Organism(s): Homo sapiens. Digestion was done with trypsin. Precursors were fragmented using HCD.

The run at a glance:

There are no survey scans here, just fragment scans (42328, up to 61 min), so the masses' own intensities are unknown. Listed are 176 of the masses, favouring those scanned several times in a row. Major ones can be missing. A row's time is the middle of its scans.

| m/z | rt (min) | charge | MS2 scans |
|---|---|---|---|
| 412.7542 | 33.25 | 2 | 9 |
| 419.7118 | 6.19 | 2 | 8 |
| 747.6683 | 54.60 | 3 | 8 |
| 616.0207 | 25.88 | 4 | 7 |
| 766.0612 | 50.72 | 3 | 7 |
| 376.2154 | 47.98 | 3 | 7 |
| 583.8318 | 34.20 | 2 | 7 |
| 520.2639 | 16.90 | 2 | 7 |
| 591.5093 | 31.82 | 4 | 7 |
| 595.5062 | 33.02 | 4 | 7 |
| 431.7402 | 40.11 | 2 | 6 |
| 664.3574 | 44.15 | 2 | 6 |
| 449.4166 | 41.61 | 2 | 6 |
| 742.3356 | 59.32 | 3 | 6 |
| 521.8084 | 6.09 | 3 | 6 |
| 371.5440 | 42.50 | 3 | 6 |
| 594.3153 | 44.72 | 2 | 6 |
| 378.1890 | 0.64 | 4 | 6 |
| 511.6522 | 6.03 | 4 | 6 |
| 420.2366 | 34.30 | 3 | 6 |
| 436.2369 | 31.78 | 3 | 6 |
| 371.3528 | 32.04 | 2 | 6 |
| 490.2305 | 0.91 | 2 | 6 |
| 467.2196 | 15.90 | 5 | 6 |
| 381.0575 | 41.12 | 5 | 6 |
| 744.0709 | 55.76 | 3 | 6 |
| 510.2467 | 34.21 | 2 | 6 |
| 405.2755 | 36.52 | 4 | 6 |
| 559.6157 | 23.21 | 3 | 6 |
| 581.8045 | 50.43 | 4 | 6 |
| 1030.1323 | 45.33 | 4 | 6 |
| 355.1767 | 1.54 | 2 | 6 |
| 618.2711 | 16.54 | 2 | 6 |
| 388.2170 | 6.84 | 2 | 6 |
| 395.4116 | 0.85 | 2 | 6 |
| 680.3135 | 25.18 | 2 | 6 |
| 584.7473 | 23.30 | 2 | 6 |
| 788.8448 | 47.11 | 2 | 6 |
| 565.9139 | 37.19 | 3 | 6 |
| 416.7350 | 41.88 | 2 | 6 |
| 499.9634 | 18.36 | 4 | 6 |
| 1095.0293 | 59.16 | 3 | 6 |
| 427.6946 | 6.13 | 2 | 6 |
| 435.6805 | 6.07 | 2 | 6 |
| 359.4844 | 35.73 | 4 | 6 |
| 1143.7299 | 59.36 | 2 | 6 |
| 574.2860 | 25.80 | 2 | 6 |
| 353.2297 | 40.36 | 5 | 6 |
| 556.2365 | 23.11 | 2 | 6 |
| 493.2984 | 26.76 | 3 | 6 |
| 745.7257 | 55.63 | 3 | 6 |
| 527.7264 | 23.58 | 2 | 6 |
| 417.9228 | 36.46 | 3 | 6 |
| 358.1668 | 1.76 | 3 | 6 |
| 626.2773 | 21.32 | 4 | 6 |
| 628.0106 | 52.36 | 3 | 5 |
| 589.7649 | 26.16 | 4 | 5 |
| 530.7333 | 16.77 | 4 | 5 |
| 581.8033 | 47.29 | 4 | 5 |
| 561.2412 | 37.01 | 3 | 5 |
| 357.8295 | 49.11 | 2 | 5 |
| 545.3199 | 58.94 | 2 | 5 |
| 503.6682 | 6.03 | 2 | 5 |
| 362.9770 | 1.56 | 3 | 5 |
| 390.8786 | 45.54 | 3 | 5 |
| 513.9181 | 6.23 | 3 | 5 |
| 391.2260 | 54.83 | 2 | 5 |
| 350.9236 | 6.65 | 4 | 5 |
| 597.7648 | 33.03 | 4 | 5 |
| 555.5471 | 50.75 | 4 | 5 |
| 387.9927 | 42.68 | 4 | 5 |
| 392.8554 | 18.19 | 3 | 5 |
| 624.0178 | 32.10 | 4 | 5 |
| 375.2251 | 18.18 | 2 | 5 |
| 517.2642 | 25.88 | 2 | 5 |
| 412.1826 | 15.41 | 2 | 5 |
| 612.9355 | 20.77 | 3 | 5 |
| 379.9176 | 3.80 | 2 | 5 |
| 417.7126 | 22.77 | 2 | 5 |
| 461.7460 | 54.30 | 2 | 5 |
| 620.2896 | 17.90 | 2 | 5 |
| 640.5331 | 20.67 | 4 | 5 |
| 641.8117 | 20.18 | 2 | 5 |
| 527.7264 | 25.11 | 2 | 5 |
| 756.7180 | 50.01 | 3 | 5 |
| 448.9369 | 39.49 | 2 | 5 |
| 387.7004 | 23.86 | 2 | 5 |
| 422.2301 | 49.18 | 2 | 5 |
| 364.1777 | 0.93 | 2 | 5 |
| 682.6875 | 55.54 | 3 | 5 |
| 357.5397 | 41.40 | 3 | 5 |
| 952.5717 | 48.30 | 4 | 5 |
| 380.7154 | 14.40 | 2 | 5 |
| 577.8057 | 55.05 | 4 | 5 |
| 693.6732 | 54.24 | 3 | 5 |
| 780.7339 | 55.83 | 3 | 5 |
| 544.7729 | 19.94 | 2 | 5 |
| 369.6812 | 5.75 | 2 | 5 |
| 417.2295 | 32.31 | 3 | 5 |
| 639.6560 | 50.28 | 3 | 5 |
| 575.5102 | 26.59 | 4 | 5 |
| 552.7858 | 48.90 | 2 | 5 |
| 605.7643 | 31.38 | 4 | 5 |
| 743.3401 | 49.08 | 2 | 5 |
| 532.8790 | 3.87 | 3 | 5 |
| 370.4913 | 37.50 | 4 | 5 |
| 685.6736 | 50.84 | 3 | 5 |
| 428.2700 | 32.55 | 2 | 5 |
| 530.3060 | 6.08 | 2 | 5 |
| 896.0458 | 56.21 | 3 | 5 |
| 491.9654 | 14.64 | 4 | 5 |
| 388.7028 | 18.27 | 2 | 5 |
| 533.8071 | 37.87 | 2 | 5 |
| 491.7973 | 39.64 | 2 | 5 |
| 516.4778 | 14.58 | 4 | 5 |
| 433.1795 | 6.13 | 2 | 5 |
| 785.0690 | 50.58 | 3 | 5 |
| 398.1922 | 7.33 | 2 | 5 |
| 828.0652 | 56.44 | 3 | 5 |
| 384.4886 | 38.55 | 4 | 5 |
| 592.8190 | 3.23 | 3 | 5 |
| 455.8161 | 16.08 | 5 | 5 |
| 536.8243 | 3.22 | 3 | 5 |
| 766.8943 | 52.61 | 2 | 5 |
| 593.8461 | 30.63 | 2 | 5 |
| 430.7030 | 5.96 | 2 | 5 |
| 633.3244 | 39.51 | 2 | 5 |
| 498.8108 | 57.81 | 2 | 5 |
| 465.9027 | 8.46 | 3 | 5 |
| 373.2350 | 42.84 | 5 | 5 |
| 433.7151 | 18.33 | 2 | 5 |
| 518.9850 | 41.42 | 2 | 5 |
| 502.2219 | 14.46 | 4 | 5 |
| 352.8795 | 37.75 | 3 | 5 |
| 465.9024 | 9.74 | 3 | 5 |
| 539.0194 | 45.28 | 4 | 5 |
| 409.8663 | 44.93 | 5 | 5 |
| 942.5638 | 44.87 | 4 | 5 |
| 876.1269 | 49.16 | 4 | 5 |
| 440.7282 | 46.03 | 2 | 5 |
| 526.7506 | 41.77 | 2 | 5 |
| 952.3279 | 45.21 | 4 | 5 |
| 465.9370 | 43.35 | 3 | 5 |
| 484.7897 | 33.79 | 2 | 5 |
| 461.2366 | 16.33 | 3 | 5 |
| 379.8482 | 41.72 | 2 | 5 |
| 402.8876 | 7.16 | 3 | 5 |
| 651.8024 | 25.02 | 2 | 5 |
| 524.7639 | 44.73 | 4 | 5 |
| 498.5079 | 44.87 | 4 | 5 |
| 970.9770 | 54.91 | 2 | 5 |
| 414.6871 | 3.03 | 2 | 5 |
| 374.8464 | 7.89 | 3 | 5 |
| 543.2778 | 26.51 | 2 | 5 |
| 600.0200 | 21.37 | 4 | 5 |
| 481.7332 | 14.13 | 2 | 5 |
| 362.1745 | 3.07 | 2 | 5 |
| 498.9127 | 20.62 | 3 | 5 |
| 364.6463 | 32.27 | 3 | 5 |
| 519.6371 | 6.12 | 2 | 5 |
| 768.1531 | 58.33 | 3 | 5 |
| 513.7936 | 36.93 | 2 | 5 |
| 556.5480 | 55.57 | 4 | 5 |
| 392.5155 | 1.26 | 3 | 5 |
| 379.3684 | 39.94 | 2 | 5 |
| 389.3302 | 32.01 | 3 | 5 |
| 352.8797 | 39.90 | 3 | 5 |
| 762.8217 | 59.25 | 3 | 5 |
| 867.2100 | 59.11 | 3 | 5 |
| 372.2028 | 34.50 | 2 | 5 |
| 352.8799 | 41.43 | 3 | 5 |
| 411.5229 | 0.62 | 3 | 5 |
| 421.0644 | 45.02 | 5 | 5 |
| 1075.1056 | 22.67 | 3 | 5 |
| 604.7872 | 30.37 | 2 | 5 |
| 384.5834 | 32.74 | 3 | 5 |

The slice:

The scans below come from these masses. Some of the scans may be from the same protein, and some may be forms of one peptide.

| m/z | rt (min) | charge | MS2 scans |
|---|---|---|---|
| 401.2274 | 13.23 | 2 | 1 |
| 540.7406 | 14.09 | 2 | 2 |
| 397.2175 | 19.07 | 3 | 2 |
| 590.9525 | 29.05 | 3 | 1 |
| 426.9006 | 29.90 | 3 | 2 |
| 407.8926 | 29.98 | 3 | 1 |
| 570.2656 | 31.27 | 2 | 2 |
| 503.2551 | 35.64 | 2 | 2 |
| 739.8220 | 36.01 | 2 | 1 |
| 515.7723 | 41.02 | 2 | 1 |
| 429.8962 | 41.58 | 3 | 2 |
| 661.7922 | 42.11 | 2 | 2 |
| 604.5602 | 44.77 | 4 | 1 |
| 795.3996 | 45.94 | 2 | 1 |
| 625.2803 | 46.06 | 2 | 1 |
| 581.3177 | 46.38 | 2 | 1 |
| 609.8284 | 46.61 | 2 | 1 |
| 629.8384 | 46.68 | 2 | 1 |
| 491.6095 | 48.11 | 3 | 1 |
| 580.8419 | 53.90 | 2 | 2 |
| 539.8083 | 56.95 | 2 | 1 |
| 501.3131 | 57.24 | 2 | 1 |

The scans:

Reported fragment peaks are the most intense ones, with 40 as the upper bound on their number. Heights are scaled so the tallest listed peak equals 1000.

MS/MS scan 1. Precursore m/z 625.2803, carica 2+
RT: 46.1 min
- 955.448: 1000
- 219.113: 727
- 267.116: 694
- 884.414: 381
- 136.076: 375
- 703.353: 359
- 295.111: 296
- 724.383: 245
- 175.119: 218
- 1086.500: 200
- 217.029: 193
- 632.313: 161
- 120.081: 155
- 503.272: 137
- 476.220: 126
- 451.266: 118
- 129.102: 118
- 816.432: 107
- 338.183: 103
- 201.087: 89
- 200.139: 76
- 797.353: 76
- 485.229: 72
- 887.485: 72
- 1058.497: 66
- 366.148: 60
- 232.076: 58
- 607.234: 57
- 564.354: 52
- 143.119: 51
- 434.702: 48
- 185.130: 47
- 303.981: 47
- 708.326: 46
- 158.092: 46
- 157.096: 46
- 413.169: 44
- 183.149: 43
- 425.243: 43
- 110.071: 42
Annotated peaks: {"175.119": "y1 +R", "338.183": "y2 +Y", "451.266": "y3 +L", "564.354": "y4 +L", "724.383": "y5 +C[+57.0215]", "884.414": "y6 +C[+57.0215]", "955.448": "y7 +A", "1086.500": "y8 +M", "295.111": "b2 +YM", "366.148": "b3 +A", "158.092": "y1-NH3", "267.116": "a2", "232.076": "int AC[+57.0215]", "136.076": "Y immonium"}
Likeliest peptide: YMAC[+57.0215]C[+57.0215]LLYR - firm
Protein: Tubulin alpha-1A chain (TUBA1A, Q71U36) (or a close relative)

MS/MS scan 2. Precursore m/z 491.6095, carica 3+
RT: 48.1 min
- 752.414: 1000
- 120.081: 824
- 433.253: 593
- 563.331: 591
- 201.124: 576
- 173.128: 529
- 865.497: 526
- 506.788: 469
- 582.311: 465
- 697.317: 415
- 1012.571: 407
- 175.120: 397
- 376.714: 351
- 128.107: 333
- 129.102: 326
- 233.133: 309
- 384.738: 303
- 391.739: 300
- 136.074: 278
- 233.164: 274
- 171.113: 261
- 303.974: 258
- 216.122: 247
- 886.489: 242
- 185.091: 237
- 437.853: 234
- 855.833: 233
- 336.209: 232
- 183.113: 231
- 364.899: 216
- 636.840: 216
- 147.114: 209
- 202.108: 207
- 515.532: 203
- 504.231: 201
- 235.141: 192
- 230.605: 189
Annotated peaks: {"175.120": "y1 +R", "582.311": "y4 +H[+57.0215]NV", "752.414": "y6 +GL", "376.714": "y6(2+)", "865.497": "y7 +L", "433.253": "y7(2+)", "1012.571": "y8 +F", "506.788": "y8(2+)", "563.331": "y9(2+) +L", "636.840": "y10(2+) +M[+15.9949]", "201.124": "b2 +VT", "183.113": "b2-H2O", "173.128": "a2", "171.113": "int LG", "120.081": "F immonium"}
Likeliest peptide: VTM[+15.9949]LFLGLH[+57.0215]NVR - fair
Protein: Aspartate--tRNA ligase, cytoplasmic (DARS1, P14868), if the peptide is right

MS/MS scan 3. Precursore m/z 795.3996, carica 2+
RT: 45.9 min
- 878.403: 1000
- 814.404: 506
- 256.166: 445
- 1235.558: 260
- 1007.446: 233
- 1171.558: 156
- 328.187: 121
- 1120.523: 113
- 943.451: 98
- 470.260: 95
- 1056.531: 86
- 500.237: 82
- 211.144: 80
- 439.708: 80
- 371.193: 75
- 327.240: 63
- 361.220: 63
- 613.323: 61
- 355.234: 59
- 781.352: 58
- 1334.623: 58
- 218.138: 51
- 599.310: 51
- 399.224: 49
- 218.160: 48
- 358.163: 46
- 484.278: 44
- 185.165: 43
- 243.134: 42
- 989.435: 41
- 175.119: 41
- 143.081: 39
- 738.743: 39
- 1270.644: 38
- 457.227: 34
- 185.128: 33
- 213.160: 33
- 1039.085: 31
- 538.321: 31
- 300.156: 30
Annotated peaks: {"175.119": "y1 +R", "361.220": "y3 +SV", "781.352": "y7", "878.403": "y8 +P", "439.708": "y8(2+)", "1007.446": "y9 +E", "1120.523": "y10 +L", "1235.558": "y11 +D", "1334.623": "y12 +V", "143.081": "b2 +AA", "256.166": "b3 +L", "355.234": "b4 +V", "470.260": "b5 +D", "814.404": "y8-CH4SO", "943.451": "y9-CH4SO", "989.435": "y9-H2O", "1056.531": "y10-CH4SO", "1171.558": "y11-CH4SO", "327.240": "a4", "185.128": "int AL", "185.165": "int LV-CO", "213.160": "int LV", "243.134": "int LE", "328.187": "int LVD", "358.163": "int DLE", "399.224": "int ALVD", "457.227": "int VDLE"}
Likeliest peptide: AALVDLEPGTM[+15.9949]DSVR - firm
Protein: Tubulin beta-6 chain (TUBB6, Q9BUF5)

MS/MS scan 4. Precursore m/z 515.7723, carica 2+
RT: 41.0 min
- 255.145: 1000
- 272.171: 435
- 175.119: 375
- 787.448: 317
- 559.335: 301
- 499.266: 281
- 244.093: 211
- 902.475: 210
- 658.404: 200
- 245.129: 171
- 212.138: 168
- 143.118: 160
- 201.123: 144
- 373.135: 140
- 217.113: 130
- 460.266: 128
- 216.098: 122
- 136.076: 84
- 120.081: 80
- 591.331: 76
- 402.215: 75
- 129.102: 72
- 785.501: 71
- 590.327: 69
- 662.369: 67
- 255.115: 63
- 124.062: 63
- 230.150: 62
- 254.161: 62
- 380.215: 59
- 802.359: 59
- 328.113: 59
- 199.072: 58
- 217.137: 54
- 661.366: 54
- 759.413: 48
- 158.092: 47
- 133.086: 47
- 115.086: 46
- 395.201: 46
Annotated peaks: {"175.119": "y1 +R", "460.266": "y3 +WV", "559.335": "y4 +V", "658.404": "y5 +V", "787.448": "y6 +E", "902.475": "y7 +D", "244.093": "b2 +[+57.0215]-AD", "373.135": "b3 +E", "158.092": "y1-NH3", "216.098": "a2"}
Likeliest peptide: [+57.0215]-ADEVVWVR - good
Protein: Aspartate--tRNA ligase, cytoplasmic (DARS1, P14868)

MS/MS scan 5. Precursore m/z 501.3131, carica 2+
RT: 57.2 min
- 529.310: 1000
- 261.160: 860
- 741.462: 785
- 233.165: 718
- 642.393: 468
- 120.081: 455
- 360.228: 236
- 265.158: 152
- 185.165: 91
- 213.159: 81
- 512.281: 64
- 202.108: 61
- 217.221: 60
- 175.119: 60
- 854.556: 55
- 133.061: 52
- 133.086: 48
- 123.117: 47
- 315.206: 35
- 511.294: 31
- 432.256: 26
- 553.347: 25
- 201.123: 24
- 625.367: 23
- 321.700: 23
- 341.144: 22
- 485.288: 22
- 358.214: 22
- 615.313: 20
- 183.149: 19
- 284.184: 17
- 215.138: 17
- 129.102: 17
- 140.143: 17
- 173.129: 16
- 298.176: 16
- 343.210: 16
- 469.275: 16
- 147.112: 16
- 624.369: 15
Annotated peaks: {"175.119": "y1 +R", "432.256": "y4 +SLG", "529.310": "y5 +P", "265.158": "y5(2+)", "642.393": "y6 +L", "321.700": "y6(2+)", "741.462": "y7 +V", "261.160": "b2 +FL", "360.228": "b3 +V", "511.294": "y5-H2O", "512.281": "y5-NH3", "625.367": "y6-NH3", "233.165": "a2", "173.129": "int SL-CO", "185.165": "int LV-CO", "201.123": "int SL", "213.159": "int LV", "298.176": "int LPS", "120.081": "F immonium"}
Likeliest peptide: FLVLPSLGR - firm
Protein: Serine/threonine-protein kinase VRK3 (VRK3, Q8IV63)

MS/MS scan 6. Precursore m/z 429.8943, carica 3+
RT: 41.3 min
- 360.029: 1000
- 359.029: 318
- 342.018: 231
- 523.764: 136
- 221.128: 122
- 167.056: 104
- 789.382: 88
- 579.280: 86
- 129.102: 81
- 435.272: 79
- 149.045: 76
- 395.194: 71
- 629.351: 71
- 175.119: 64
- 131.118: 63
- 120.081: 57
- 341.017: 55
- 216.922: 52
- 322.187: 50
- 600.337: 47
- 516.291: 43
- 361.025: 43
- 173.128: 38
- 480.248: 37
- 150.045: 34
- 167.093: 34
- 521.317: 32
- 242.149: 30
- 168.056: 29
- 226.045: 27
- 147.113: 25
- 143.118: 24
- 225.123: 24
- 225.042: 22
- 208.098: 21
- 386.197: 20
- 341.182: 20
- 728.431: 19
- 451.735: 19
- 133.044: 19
Annotated peaks: {"175.119": "y1 +R", "322.187": "y2 +F", "435.272": "y3 +L", "629.351": "y4 +H[+57.0215]", "789.382": "y5 +C[+57.0215]", "395.194": "y5(2+)", "451.735": "y6(2+) +I", "480.248": "y7(2+) +G", "523.764": "y8(2+) +S", "242.149": "b2 +LQ", "579.280": "y9-NH3(2+)", "225.123": "b2-NH3", "120.081": "F immonium", "133.044": "C(cam) immonium"}
Likeliest peptide: LQSGIC[+57.0215]H[+57.0215]LFR - good
Protein: Aspartate--tRNA ligase, cytoplasmic (DARS1, P14868)

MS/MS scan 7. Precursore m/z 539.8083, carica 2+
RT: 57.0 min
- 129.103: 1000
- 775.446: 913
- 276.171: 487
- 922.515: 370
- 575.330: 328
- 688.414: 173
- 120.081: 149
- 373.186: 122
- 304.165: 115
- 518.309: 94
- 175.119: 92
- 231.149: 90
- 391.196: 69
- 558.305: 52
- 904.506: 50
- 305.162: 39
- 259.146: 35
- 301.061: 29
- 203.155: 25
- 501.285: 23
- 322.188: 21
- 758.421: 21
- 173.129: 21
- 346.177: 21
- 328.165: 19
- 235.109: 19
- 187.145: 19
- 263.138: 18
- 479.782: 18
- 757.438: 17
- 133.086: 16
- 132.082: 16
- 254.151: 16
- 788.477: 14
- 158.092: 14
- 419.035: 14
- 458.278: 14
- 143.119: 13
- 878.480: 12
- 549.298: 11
Annotated peaks: {"175.119": "y1 +R", "322.188": "y2 +F", "518.309": "y4 +PV", "575.330": "y5 +G", "688.414": "y6 +I", "775.446": "y7 +S", "922.515": "y8 +F", "304.165": "b2 +[+57.0215]-VF", "391.196": "b3 +S", "158.092": "y1-NH3", "305.162": "y2-NH3", "501.285": "y4-NH3", "558.305": "y5-NH3", "758.421": "y7-NH3", "373.186": "b3-H2O", "129.103": "a1", "276.171": "a2", "235.109": "int FS", "254.151": "int GPV", "120.081": "F immonium"}
Likeliest peptide: [+57.0215]-VFSIGPVFR - good
Protein: Aspartate--tRNA ligase, cytoplasmic (DARS1, P14868)

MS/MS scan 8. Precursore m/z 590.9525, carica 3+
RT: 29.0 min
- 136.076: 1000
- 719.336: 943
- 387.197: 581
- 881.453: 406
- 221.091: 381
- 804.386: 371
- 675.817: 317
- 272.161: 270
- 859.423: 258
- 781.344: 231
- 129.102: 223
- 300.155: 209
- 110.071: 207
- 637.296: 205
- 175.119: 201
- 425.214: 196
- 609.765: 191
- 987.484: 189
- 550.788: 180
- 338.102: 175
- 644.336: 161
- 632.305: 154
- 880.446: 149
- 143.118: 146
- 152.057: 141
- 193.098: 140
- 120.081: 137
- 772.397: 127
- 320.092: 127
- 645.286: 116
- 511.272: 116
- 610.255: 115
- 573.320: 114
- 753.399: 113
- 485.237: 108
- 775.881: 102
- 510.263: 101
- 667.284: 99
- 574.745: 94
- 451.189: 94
Annotated peaks: {"175.119": "y1 +R", "387.197": "y3 +PD", "644.336": "y5 +EK", "772.397": "y6 +Q", "859.423": "y7 +S", "987.484": "y8 +Q", "550.788": "y9(2+) +I", "632.305": "y10(2+) +M[+31.9898]", "675.817": "y11(2+) +S", "719.336": "y12(2+) +S", "775.881": "y13(2+) +I", "804.386": "y14(2+) +G", "221.091": "b2 +YG", "485.237": "y8-H2O(2+)", "193.098": "a2", "320.092": "int SSM[+31.9898]-H2O", "338.102": "int SSM[+31.9898]", "451.189": "int ISSM[+31.9898]", "136.076": "Y immonium"}
Likeliest peptide: YGISSM[+31.9898]IQSQEKPDR - good
Protein: Aspartate--tRNA ligase, cytoplasmic (DARS1, P14868)

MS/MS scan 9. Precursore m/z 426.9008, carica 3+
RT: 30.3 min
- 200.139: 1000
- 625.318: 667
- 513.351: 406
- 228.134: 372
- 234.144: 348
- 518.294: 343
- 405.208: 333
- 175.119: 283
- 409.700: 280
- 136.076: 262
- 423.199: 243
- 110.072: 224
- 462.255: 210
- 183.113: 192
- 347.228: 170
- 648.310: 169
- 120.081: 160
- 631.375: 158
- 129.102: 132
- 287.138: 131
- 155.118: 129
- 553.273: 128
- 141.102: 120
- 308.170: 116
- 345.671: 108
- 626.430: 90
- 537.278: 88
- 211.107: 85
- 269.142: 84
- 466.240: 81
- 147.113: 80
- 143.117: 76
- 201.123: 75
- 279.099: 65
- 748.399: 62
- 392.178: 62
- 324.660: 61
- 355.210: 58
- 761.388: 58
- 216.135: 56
Annotated peaks: {"175.119": "y1 +R", "405.208": "y3 +TE", "518.294": "y4 +L", "631.375": "y5 +L", "308.170": "b2 +IH[+57.0215]", "423.199": "b3 +D", "648.310": "b5 +PQ", "324.660": "b5(2+)", "761.388": "b6 +L", "287.138": "y2-NH3", "110.072": "H immonium"}
Likeliest peptide: IH[+57.0215]DPQLLTER - tentative; else [+57.0215]-IHDPQLLTER - speculative
The fragments leave the site open.
Protein: Aspartate--tRNA ligase, cytoplasmic (DARS1, P14868), if the peptide is right

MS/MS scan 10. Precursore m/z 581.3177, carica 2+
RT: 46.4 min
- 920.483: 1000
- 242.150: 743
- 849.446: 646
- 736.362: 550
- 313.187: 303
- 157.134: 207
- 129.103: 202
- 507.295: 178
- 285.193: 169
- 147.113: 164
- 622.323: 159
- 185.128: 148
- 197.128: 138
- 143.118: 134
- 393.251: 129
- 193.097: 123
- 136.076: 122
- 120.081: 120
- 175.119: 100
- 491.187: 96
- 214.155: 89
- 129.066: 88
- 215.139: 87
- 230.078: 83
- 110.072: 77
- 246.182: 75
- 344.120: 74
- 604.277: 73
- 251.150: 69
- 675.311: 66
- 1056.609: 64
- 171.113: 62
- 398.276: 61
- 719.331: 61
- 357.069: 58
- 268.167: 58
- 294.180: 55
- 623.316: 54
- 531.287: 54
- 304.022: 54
Annotated peaks: {"147.113": "y1 +K", "246.182": "y2 +V", "393.251": "y3 +F", "507.295": "y4 +N", "622.323": "y5 +D", "736.362": "y6 +N", "849.446": "y7 +L", "920.483": "y8 +A", "129.066": "b2 +AG", "242.150": "b3 +I", "313.187": "b4 +A", "129.103": "y1-H2O", "719.331": "y6-NH3", "214.155": "a3", "285.193": "a4", "143.118": "int GI-CO", "157.134": "int IA-CO", "171.113": "int GI", "185.128": "int IA", "230.078": "int ND", "344.120": "int NDN", "491.187": "int NDNF", "120.081": "F immonium"}
Likeliest peptide: AGIALNDNFVK - firm
Protein: Glyceraldehyde-3-phosphate dehydrogenase, testis-specific (GAPDHS, O14556)

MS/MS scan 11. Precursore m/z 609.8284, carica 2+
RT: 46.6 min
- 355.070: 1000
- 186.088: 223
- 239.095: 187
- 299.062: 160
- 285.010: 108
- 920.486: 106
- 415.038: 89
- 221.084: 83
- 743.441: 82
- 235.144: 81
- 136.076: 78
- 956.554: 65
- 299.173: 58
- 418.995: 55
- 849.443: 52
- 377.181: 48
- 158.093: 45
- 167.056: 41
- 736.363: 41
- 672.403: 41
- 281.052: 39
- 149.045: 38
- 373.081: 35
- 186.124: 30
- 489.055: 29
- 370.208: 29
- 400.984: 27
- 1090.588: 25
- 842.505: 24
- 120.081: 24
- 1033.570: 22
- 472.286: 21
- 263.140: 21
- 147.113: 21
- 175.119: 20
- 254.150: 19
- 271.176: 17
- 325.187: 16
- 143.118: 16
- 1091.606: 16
Compared with scan 10, the neutral mass is about 57.02 Da heavier. Recurring here: scan 10's y1, y6, y7 and y8. Shifted by that mass: scan 10's b2 to 186.088, b3 to 299.173, b4 to 370.208.
Annotated peaks: {"147.113": "y1 +K", "736.363": "y6", "849.443": "y7 +L", "920.486": "y8 +A", "1033.570": "y9 +I", "1090.588": "y10 +G", "186.088": "b2 +[+57.0215]-AG", "299.173": "b3 +I", "370.208": "b4 +A", "158.093": "a2", "271.176": "a3", "120.081": "F immonium"}
Likeliest peptide: [+57.0215]-AGIALNDNFVK - good
Protein: Glyceraldehyde-3-phosphate dehydrogenase, testis-specific (GAPDHS, O14556)

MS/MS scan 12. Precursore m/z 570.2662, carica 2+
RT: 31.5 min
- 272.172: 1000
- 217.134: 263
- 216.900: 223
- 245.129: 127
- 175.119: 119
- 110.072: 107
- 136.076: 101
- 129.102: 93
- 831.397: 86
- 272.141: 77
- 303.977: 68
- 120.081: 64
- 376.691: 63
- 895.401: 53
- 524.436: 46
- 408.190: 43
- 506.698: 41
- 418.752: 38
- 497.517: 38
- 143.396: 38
Annotated peaks: {"175.119": "y1 +R", "272.172": "y2 +P", "895.401": "y7", "245.129": "b2 +PF", "408.190": "b3 +Y", "831.397": "y7-CH4SO", "217.134": "a2", "120.081": "F immonium", "136.076": "Y immonium"}
Likeliest peptide: PFYTM[+15.9949]PDPR - good
Protein: Aspartate--tRNA ligase, cytoplasmic (DARS1, P14868)

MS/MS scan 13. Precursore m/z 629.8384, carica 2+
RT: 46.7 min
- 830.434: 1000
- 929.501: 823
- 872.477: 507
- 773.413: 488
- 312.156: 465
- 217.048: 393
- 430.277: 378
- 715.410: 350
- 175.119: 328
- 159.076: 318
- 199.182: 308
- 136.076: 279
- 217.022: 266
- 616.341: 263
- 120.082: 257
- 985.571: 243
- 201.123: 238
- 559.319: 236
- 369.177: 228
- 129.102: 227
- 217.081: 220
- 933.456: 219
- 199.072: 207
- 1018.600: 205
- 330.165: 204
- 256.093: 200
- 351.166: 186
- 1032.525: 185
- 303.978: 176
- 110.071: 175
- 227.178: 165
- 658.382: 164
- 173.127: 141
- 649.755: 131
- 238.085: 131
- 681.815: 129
Annotated peaks: {"175.119": "y1 +R", "430.277": "y4 +GVV", "616.341": "y5 +E[+57.0215]", "715.410": "y6 +V", "830.434": "y7 +D", "929.501": "y8 +V", "217.081": "b2 +ES", "330.165": "b3 +I", "199.072": "b2-H2O", "312.156": "b3-H2O", "173.127": "int SI-CO", "201.123": "int SI"}
Likeliest peptide: ESIVDVE[+57.0215]GVVR - fair; else ESIVD[+57.0215]VEGVVR - speculative
The fragments leave the site open.
Protein: Aspartate--tRNA ligase, cytoplasmic (DARS1, P14868), if the peptide is right

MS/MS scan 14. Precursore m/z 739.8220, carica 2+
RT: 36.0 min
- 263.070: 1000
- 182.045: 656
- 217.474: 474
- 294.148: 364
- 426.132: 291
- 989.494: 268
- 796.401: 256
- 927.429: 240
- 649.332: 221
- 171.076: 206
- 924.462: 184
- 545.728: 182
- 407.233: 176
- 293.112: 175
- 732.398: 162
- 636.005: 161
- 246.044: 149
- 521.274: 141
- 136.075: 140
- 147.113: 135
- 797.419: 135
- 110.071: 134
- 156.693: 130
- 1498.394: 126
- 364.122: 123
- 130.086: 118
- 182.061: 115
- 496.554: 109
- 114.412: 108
Annotated peaks: {"147.113": "y1 +K", "294.148": "y2 +M[+15.9949]", "407.233": "y3 +I", "521.274": "y4 +N", "649.332": "y5 +Q", "796.401": "y6 +F", "924.462": "y7 +Q", "263.070": "b2 +DM[+15.9949]", "426.132": "b3 +Y", "130.086": "y1-NH3", "732.398": "y6-CH4SO", "293.112": "int YE", "136.075": "Y immonium"}
Likeliest peptide: DM[+15.9949]YEQFQNIM[+15.9949]K - firm
Protein: Signal recognition particle subunit SRP54 (SRP54, P61011)

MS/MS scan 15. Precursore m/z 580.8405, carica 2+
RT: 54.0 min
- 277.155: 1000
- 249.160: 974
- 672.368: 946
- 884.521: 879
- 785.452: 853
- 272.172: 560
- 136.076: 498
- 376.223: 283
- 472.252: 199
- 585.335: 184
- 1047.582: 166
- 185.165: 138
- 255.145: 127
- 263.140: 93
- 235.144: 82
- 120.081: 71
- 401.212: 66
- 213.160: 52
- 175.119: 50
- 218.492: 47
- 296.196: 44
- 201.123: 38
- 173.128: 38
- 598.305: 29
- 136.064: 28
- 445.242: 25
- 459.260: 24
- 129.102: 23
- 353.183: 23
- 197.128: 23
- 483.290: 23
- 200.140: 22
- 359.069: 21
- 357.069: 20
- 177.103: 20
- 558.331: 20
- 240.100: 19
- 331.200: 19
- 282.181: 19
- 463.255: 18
Annotated peaks: {"175.119": "y1 +R", "272.172": "y2 +P", "401.212": "y3 +E", "472.252": "y4 +A", "585.335": "y5 +L", "672.368": "y6 +S", "785.452": "y7 +I", "884.521": "y8 +V", "1047.582": "y9 +Y", "277.155": "b2 +IY", "376.223": "b3 +V", "255.145": "y2-NH3", "558.331": "b5-H2O", "249.160": "a2", "173.128": "int IS-CO", "185.165": "int VI-CO", "201.123": "int IS", "213.160": "int VI", "235.144": "int YV-CO", "263.140": "int YV", "463.255": "int YVIS", "136.076": "Y immonium"}
Likeliest peptide: IYVISLAEPR - firm
Protein: Aspartate--tRNA ligase, cytoplasmic (DARS1, P14868)

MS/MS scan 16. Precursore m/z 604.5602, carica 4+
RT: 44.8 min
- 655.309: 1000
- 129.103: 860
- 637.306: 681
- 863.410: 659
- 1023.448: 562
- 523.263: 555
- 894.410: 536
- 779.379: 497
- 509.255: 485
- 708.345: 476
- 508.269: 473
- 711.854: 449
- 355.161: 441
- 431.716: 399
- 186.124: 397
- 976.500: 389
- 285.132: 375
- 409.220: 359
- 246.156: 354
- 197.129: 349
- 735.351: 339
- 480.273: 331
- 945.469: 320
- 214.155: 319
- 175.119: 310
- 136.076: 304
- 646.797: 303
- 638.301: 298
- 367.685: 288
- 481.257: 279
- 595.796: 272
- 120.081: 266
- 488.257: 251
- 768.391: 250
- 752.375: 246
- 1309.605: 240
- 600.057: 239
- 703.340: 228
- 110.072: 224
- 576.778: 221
Annotated peaks: {"175.119": "y1 +R", "246.156": "y2 +A", "409.220": "y3 +Y", "523.263": "y4 +N", "637.306": "y5 +N", "708.345": "y6 +A", "779.379": "y7 +A", "894.410": "y8 +D", "1023.448": "y9 +E", "1309.605": "y12 +TGK", "655.309": "y12(2+)", "711.854": "y13(2+) +I", "768.391": "y14(2+) +L", "945.469": "y17(2+) +PEQ", "752.375": "b6", "646.797": "y12-NH3(2+)", "703.340": "y13-NH3(2+)", "508.269": "b4-H2O", "509.255": "b4-NH3", "735.351": "b6-NH3", "367.685": "b6-H2O(2+)", "863.410": "b7-NH3", "431.716": "b7-H2O(2+)", "488.257": "b8-H2O(2+)", "214.155": "a2", "600.057": "precursor-H2O(4+)", "186.124": "int GK", "355.161": "int PEQ", "110.072": "H immonium", "120.081": "F immonium", "136.076": "Y immonium"}
Likeliest peptide: QLFHPEQLITGKEDAANNYAR - firm
Protein: Tubulin alpha-1A chain (TUBA1A, Q71U36) (or a close relative)

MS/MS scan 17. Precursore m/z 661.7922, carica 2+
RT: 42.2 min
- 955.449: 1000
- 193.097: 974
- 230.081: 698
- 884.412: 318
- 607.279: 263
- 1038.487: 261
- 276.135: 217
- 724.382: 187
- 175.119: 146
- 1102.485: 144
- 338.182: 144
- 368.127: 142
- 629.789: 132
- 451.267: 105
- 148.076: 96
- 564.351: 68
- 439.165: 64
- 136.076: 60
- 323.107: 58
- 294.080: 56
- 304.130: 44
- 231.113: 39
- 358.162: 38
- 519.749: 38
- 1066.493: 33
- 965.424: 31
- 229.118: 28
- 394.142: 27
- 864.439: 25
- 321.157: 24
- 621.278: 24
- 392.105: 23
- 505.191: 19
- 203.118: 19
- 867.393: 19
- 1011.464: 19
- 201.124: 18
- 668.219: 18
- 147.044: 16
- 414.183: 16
Compared with scan 1, the neutral mass is about 73.02 Da heavier. Recurring here: that scan's y1, y2, y3, y4, y5, y6 and y7. Shifted by that mass: that scan's b2 to 368.127, b3 to 439.165.
Annotated peaks: {"175.119": "y1 +R", "338.182": "y2 +Y", "451.267": "y3 +L", "564.351": "y4 +L", "724.382": "y5 +C[+57.0215]", "884.412": "y6 +C[+57.0215]", "955.449": "y7 +A", "1102.485": "y8 +M[+15.9949]", "368.127": "b2 +[+57.0215]-YM[+15.9949]", "439.165": "b3 +A", "321.157": "y2-NH3", "867.393": "y6-NH3", "1038.487": "y8-CH4SO", "304.130": "b2-CH4SO", "193.097": "a1", "629.789": "precursor-CH4SO(2+)", "392.105": "int AC[+57.0215]C[+57.0215]", "505.191": "int AC[+57.0215]C[+57.0215]L", "136.076": "Y immonium"}
Likeliest peptide: [+57.0215]-YM[+15.9949]AC[+57.0215]C[+57.0215]LLYR - good
Protein: Tubulin alpha-1A chain (TUBA1A, Q71U36) (or a close relative)

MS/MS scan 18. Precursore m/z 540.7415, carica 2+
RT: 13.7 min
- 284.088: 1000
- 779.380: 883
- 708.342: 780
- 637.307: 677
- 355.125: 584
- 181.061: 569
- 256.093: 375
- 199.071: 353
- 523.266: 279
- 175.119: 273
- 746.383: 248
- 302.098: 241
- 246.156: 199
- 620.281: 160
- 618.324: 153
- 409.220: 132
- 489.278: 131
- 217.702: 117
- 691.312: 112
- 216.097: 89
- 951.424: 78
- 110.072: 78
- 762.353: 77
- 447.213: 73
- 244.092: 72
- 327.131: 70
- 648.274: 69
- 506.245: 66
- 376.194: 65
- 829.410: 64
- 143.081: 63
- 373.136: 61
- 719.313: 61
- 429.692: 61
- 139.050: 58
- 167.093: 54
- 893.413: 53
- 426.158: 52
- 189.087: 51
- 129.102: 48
Relative to scan 16, this peptide measures about 1334.74 Da lighter. Recurring here: that scan's y1, y2, y3, y4, y5, y6 and y7.
Annotated peaks: {"175.119": "y1 +R", "246.156": "y2 +A", "409.220": "y3 +Y", "523.266": "y4 +N", "637.307": "y5 +N", "708.342": "y6 +A", "779.380": "y7 +A", "951.424": "y8 +D[+57.0215]", "302.098": "b2 +ED[+57.0215]", "373.136": "b3 +A", "620.281": "y5-NH3", "691.312": "y6-NH3", "762.353": "y7-NH3", "284.088": "b2-H2O", "355.125": "b3-H2O", "426.158": "b4-H2O", "143.081": "int AA", "216.097": "int D[+57.0215]A-CO", "244.092": "int D[+57.0215]A"}
Likeliest peptide: ED[+57.0215]AANNYAR - tentative; else E[+57.0215]DAANNYAR - speculative
The fragments leave the site open.
Protein: Tubulin alpha-1A chain (TUBA1A, Q71U36) (or a close relative), if the peptide is right

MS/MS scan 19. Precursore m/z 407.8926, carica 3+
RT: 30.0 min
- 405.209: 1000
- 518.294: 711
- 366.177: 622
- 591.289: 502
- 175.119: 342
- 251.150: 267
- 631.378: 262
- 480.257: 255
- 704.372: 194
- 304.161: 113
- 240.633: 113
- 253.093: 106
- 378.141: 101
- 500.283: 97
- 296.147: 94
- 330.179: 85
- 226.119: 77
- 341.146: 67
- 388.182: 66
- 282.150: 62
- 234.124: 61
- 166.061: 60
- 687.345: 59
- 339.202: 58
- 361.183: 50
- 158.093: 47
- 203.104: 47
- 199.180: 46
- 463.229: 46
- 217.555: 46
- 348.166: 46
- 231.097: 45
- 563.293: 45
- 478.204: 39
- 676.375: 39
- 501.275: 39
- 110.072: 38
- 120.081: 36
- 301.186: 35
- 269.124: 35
Annotated peaks: {"175.119": "y1 +R", "304.161": "y2 +E", "405.209": "y3 +T", "518.294": "y4 +L", "631.378": "y5 +L", "251.150": "b2 +IH", "366.177": "b3 +D", "463.229": "b4 +P", "591.289": "b5 +Q", "296.147": "b5(2+)", "704.372": "b6 +L", "158.093": "y1-NH3", "388.182": "y3-NH3", "500.283": "y4-H2O", "348.166": "b3-H2O", "687.345": "b6-NH3", "563.293": "a5", "676.375": "a6", "203.104": "int TE-CO", "226.119": "int PQ", "231.097": "int TE", "253.093": "int HD", "339.202": "int PQL", "341.146": "int DPQ", "478.204": "int HDPQ", "110.072": "H immonium"}
Likeliest peptide: IHDPQLLTER - firm
Protein: Aspartate--tRNA ligase, cytoplasmic (DARS1, P14868)

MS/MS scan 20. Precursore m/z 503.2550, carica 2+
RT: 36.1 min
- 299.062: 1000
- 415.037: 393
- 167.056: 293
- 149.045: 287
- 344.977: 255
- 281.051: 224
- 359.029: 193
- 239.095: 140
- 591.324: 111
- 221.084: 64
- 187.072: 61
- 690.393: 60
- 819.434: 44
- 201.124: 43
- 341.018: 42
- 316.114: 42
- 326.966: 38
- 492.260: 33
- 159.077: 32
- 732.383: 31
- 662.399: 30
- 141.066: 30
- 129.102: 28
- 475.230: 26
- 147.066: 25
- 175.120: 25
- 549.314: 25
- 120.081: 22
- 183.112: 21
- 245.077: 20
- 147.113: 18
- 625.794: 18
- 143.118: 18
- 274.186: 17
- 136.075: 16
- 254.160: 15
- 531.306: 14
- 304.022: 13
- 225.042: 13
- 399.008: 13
Annotated peaks: {"175.120": "y1 +R", "274.186": "y2 +V", "492.260": "y3 +W[+31.9898]", "591.324": "y4 +V", "690.393": "y5 +V", "819.434": "y6 +E", "187.072": "b2 +AD", "316.114": "b3 +E", "475.230": "y3-NH3", "159.077": "a2"}
Likeliest peptide: ADEVVW[+31.9898]VR - tentative
Protein: Aspartate--tRNA ligase, cytoplasmic (DARS1, P14868), if the peptide is right

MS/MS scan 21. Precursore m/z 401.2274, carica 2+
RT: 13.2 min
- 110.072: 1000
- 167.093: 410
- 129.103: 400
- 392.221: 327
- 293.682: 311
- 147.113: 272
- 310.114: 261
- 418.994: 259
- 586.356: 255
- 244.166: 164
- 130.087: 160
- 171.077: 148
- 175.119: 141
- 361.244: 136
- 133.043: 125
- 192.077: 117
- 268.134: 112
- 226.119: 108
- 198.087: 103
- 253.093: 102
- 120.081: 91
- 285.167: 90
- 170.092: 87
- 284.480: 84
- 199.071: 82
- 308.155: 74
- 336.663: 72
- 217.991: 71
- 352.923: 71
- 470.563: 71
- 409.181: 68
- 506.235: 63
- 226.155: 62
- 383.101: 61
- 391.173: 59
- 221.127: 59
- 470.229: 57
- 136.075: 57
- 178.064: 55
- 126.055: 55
Annotated peaks: {"147.113": "y1 +K", "361.244": "y3 +TL", "586.356": "y5 +PQ", "293.682": "y5(2+)", "129.103": "y1-H2O", "130.087": "y1-NH3", "285.167": "y5-NH3(2+)", "198.087": "b2-H2O", "199.071": "b2-NH3", "392.221": "precursor-H2O(2+)"}
Likeliest peptide: QSPQTLK - good
Protein: Serine/threonine-protein kinase VRK3 (VRK3, Q8IV63)

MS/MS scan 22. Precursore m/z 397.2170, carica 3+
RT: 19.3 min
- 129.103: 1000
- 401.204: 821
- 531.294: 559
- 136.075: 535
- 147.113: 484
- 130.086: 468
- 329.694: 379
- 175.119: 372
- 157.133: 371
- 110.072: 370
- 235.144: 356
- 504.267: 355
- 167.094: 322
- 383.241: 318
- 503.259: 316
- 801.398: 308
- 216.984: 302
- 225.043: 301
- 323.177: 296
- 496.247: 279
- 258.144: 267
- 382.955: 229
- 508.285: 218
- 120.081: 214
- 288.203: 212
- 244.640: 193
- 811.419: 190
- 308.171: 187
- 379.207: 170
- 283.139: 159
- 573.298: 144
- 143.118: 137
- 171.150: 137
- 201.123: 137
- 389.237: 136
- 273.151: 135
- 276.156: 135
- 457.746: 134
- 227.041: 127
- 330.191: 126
Annotated peaks: {"147.113": "y1 +K", "276.156": "y2 +E", "389.237": "y3 +L", "504.267": "y4 +D", "503.259": "y8(2+)", "379.207": "b3 +ALH[+57.0215]", "801.398": "b7", "401.204": "b7(2+)", "457.746": "b8(2+) +L", "129.103": "y1-H2O", "130.086": "y1-NH3", "258.144": "y2-H2O", "157.133": "a2", "308.171": "int HGI", "110.072": "H immonium"}
Likeliest peptide: ALH[+57.0215]HGIDLEK - tentative; else [+57.0215]-ALHHGIDLEK - speculative
The fragments leave the site open.
Protein: Aspartate--tRNA ligase, cytoplasmic (DARS1, P14868), if the peptide is right

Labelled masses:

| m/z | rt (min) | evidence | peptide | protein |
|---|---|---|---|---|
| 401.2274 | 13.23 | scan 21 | QSPQTLK | VRK3 |
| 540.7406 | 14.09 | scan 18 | ED[+57.0215]AANNYAR (uncertain) | TUBA1A (or a close relative), if the peptide is right |
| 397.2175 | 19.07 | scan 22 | ALH[+57.0215]HGIDLEK (uncertain) | DARS1, if the peptide is right |
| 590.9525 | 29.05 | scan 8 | YGISSM[+31.9898]IQSQEKPDR | DARS1 |
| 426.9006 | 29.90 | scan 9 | IH[+57.0215]DPQLLTER (uncertain) | DARS1, if the peptide is right |
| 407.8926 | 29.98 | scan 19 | IHDPQLLTER | DARS1 |
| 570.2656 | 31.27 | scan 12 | PFYTM[+15.9949]PDPR | DARS1 |
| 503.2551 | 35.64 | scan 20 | ADEVVW[+31.9898]VR (only a guess) | DARS1, if the peptide is right |
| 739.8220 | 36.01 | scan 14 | DM[+15.9949]YEQFQNIM[+15.9949]K | SRP54 |
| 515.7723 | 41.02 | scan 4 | [+57.0215]-ADEVVWVR | DARS1 |
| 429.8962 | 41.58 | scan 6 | LQSGIC[+57.0215]H[+57.0215]LFR | DARS1 |
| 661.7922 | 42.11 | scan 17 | [+57.0215]-YM[+15.9949]AC[+57.0215]C[+57.0215]LLYR | TUBA1A (or a close relative) |
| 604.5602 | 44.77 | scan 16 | QLFHPEQLITGKEDAANNYAR | TUBA1A (or a close relative) |
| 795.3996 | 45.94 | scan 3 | AALVDLEPGTM[+15.9949]DSVR | TUBB6 |
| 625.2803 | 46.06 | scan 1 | YMAC[+57.0215]C[+57.0215]LLYR | TUBA1A (or a close relative) |
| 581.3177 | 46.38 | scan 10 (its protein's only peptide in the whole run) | AGIALNDNFVK | GAPDHS (rests on one peptide) |
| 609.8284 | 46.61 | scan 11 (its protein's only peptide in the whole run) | [+57.0215]-AGIALNDNFVK | GAPDHS (rests on one peptide) |
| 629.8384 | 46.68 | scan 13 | ESIVDVE[+57.0215]GVVR (uncertain) | DARS1, if the peptide is right |
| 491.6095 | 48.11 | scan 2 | VTM[+15.9949]LFLGLH[+57.0215]NVR (uncertain) | DARS1, if the peptide is right |
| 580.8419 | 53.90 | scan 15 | IYVISLAEPR | DARS1 |
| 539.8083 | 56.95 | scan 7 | [+57.0215]-VFSIGPVFR | DARS1 |
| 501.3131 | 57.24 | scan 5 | FLVLPSLGR | VRK3 |

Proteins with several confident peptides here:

- Scans 1, 16 and 17: 2 peptides of Tubulin alpha-1A chain (TUBA1A, Q71U36). These scans cover residues 85-105 and 312-320 of its 451 residues. Each could also come from a close relative. Scan 18 may belong here too.
- Scans 4, 6, 7, 8, 12, 15 and 19: 7 peptides of Aspartate--tRNA ligase, cytoplasmic (DARS1, P14868). These scans cover residues 29-43, 56-63, 142-151, 198-207, 265-273, 400-408 and 432-441 of its 501 residues. Scans 2, 9, 13, 20 and 22 may belong here too.
- Scans 5 and 21: 2 peptides of Serine/threonine-protein kinase VRK3 (VRK3, Q8IV63). These scans cover residues 135-141 and 256-264 of its 474 residues.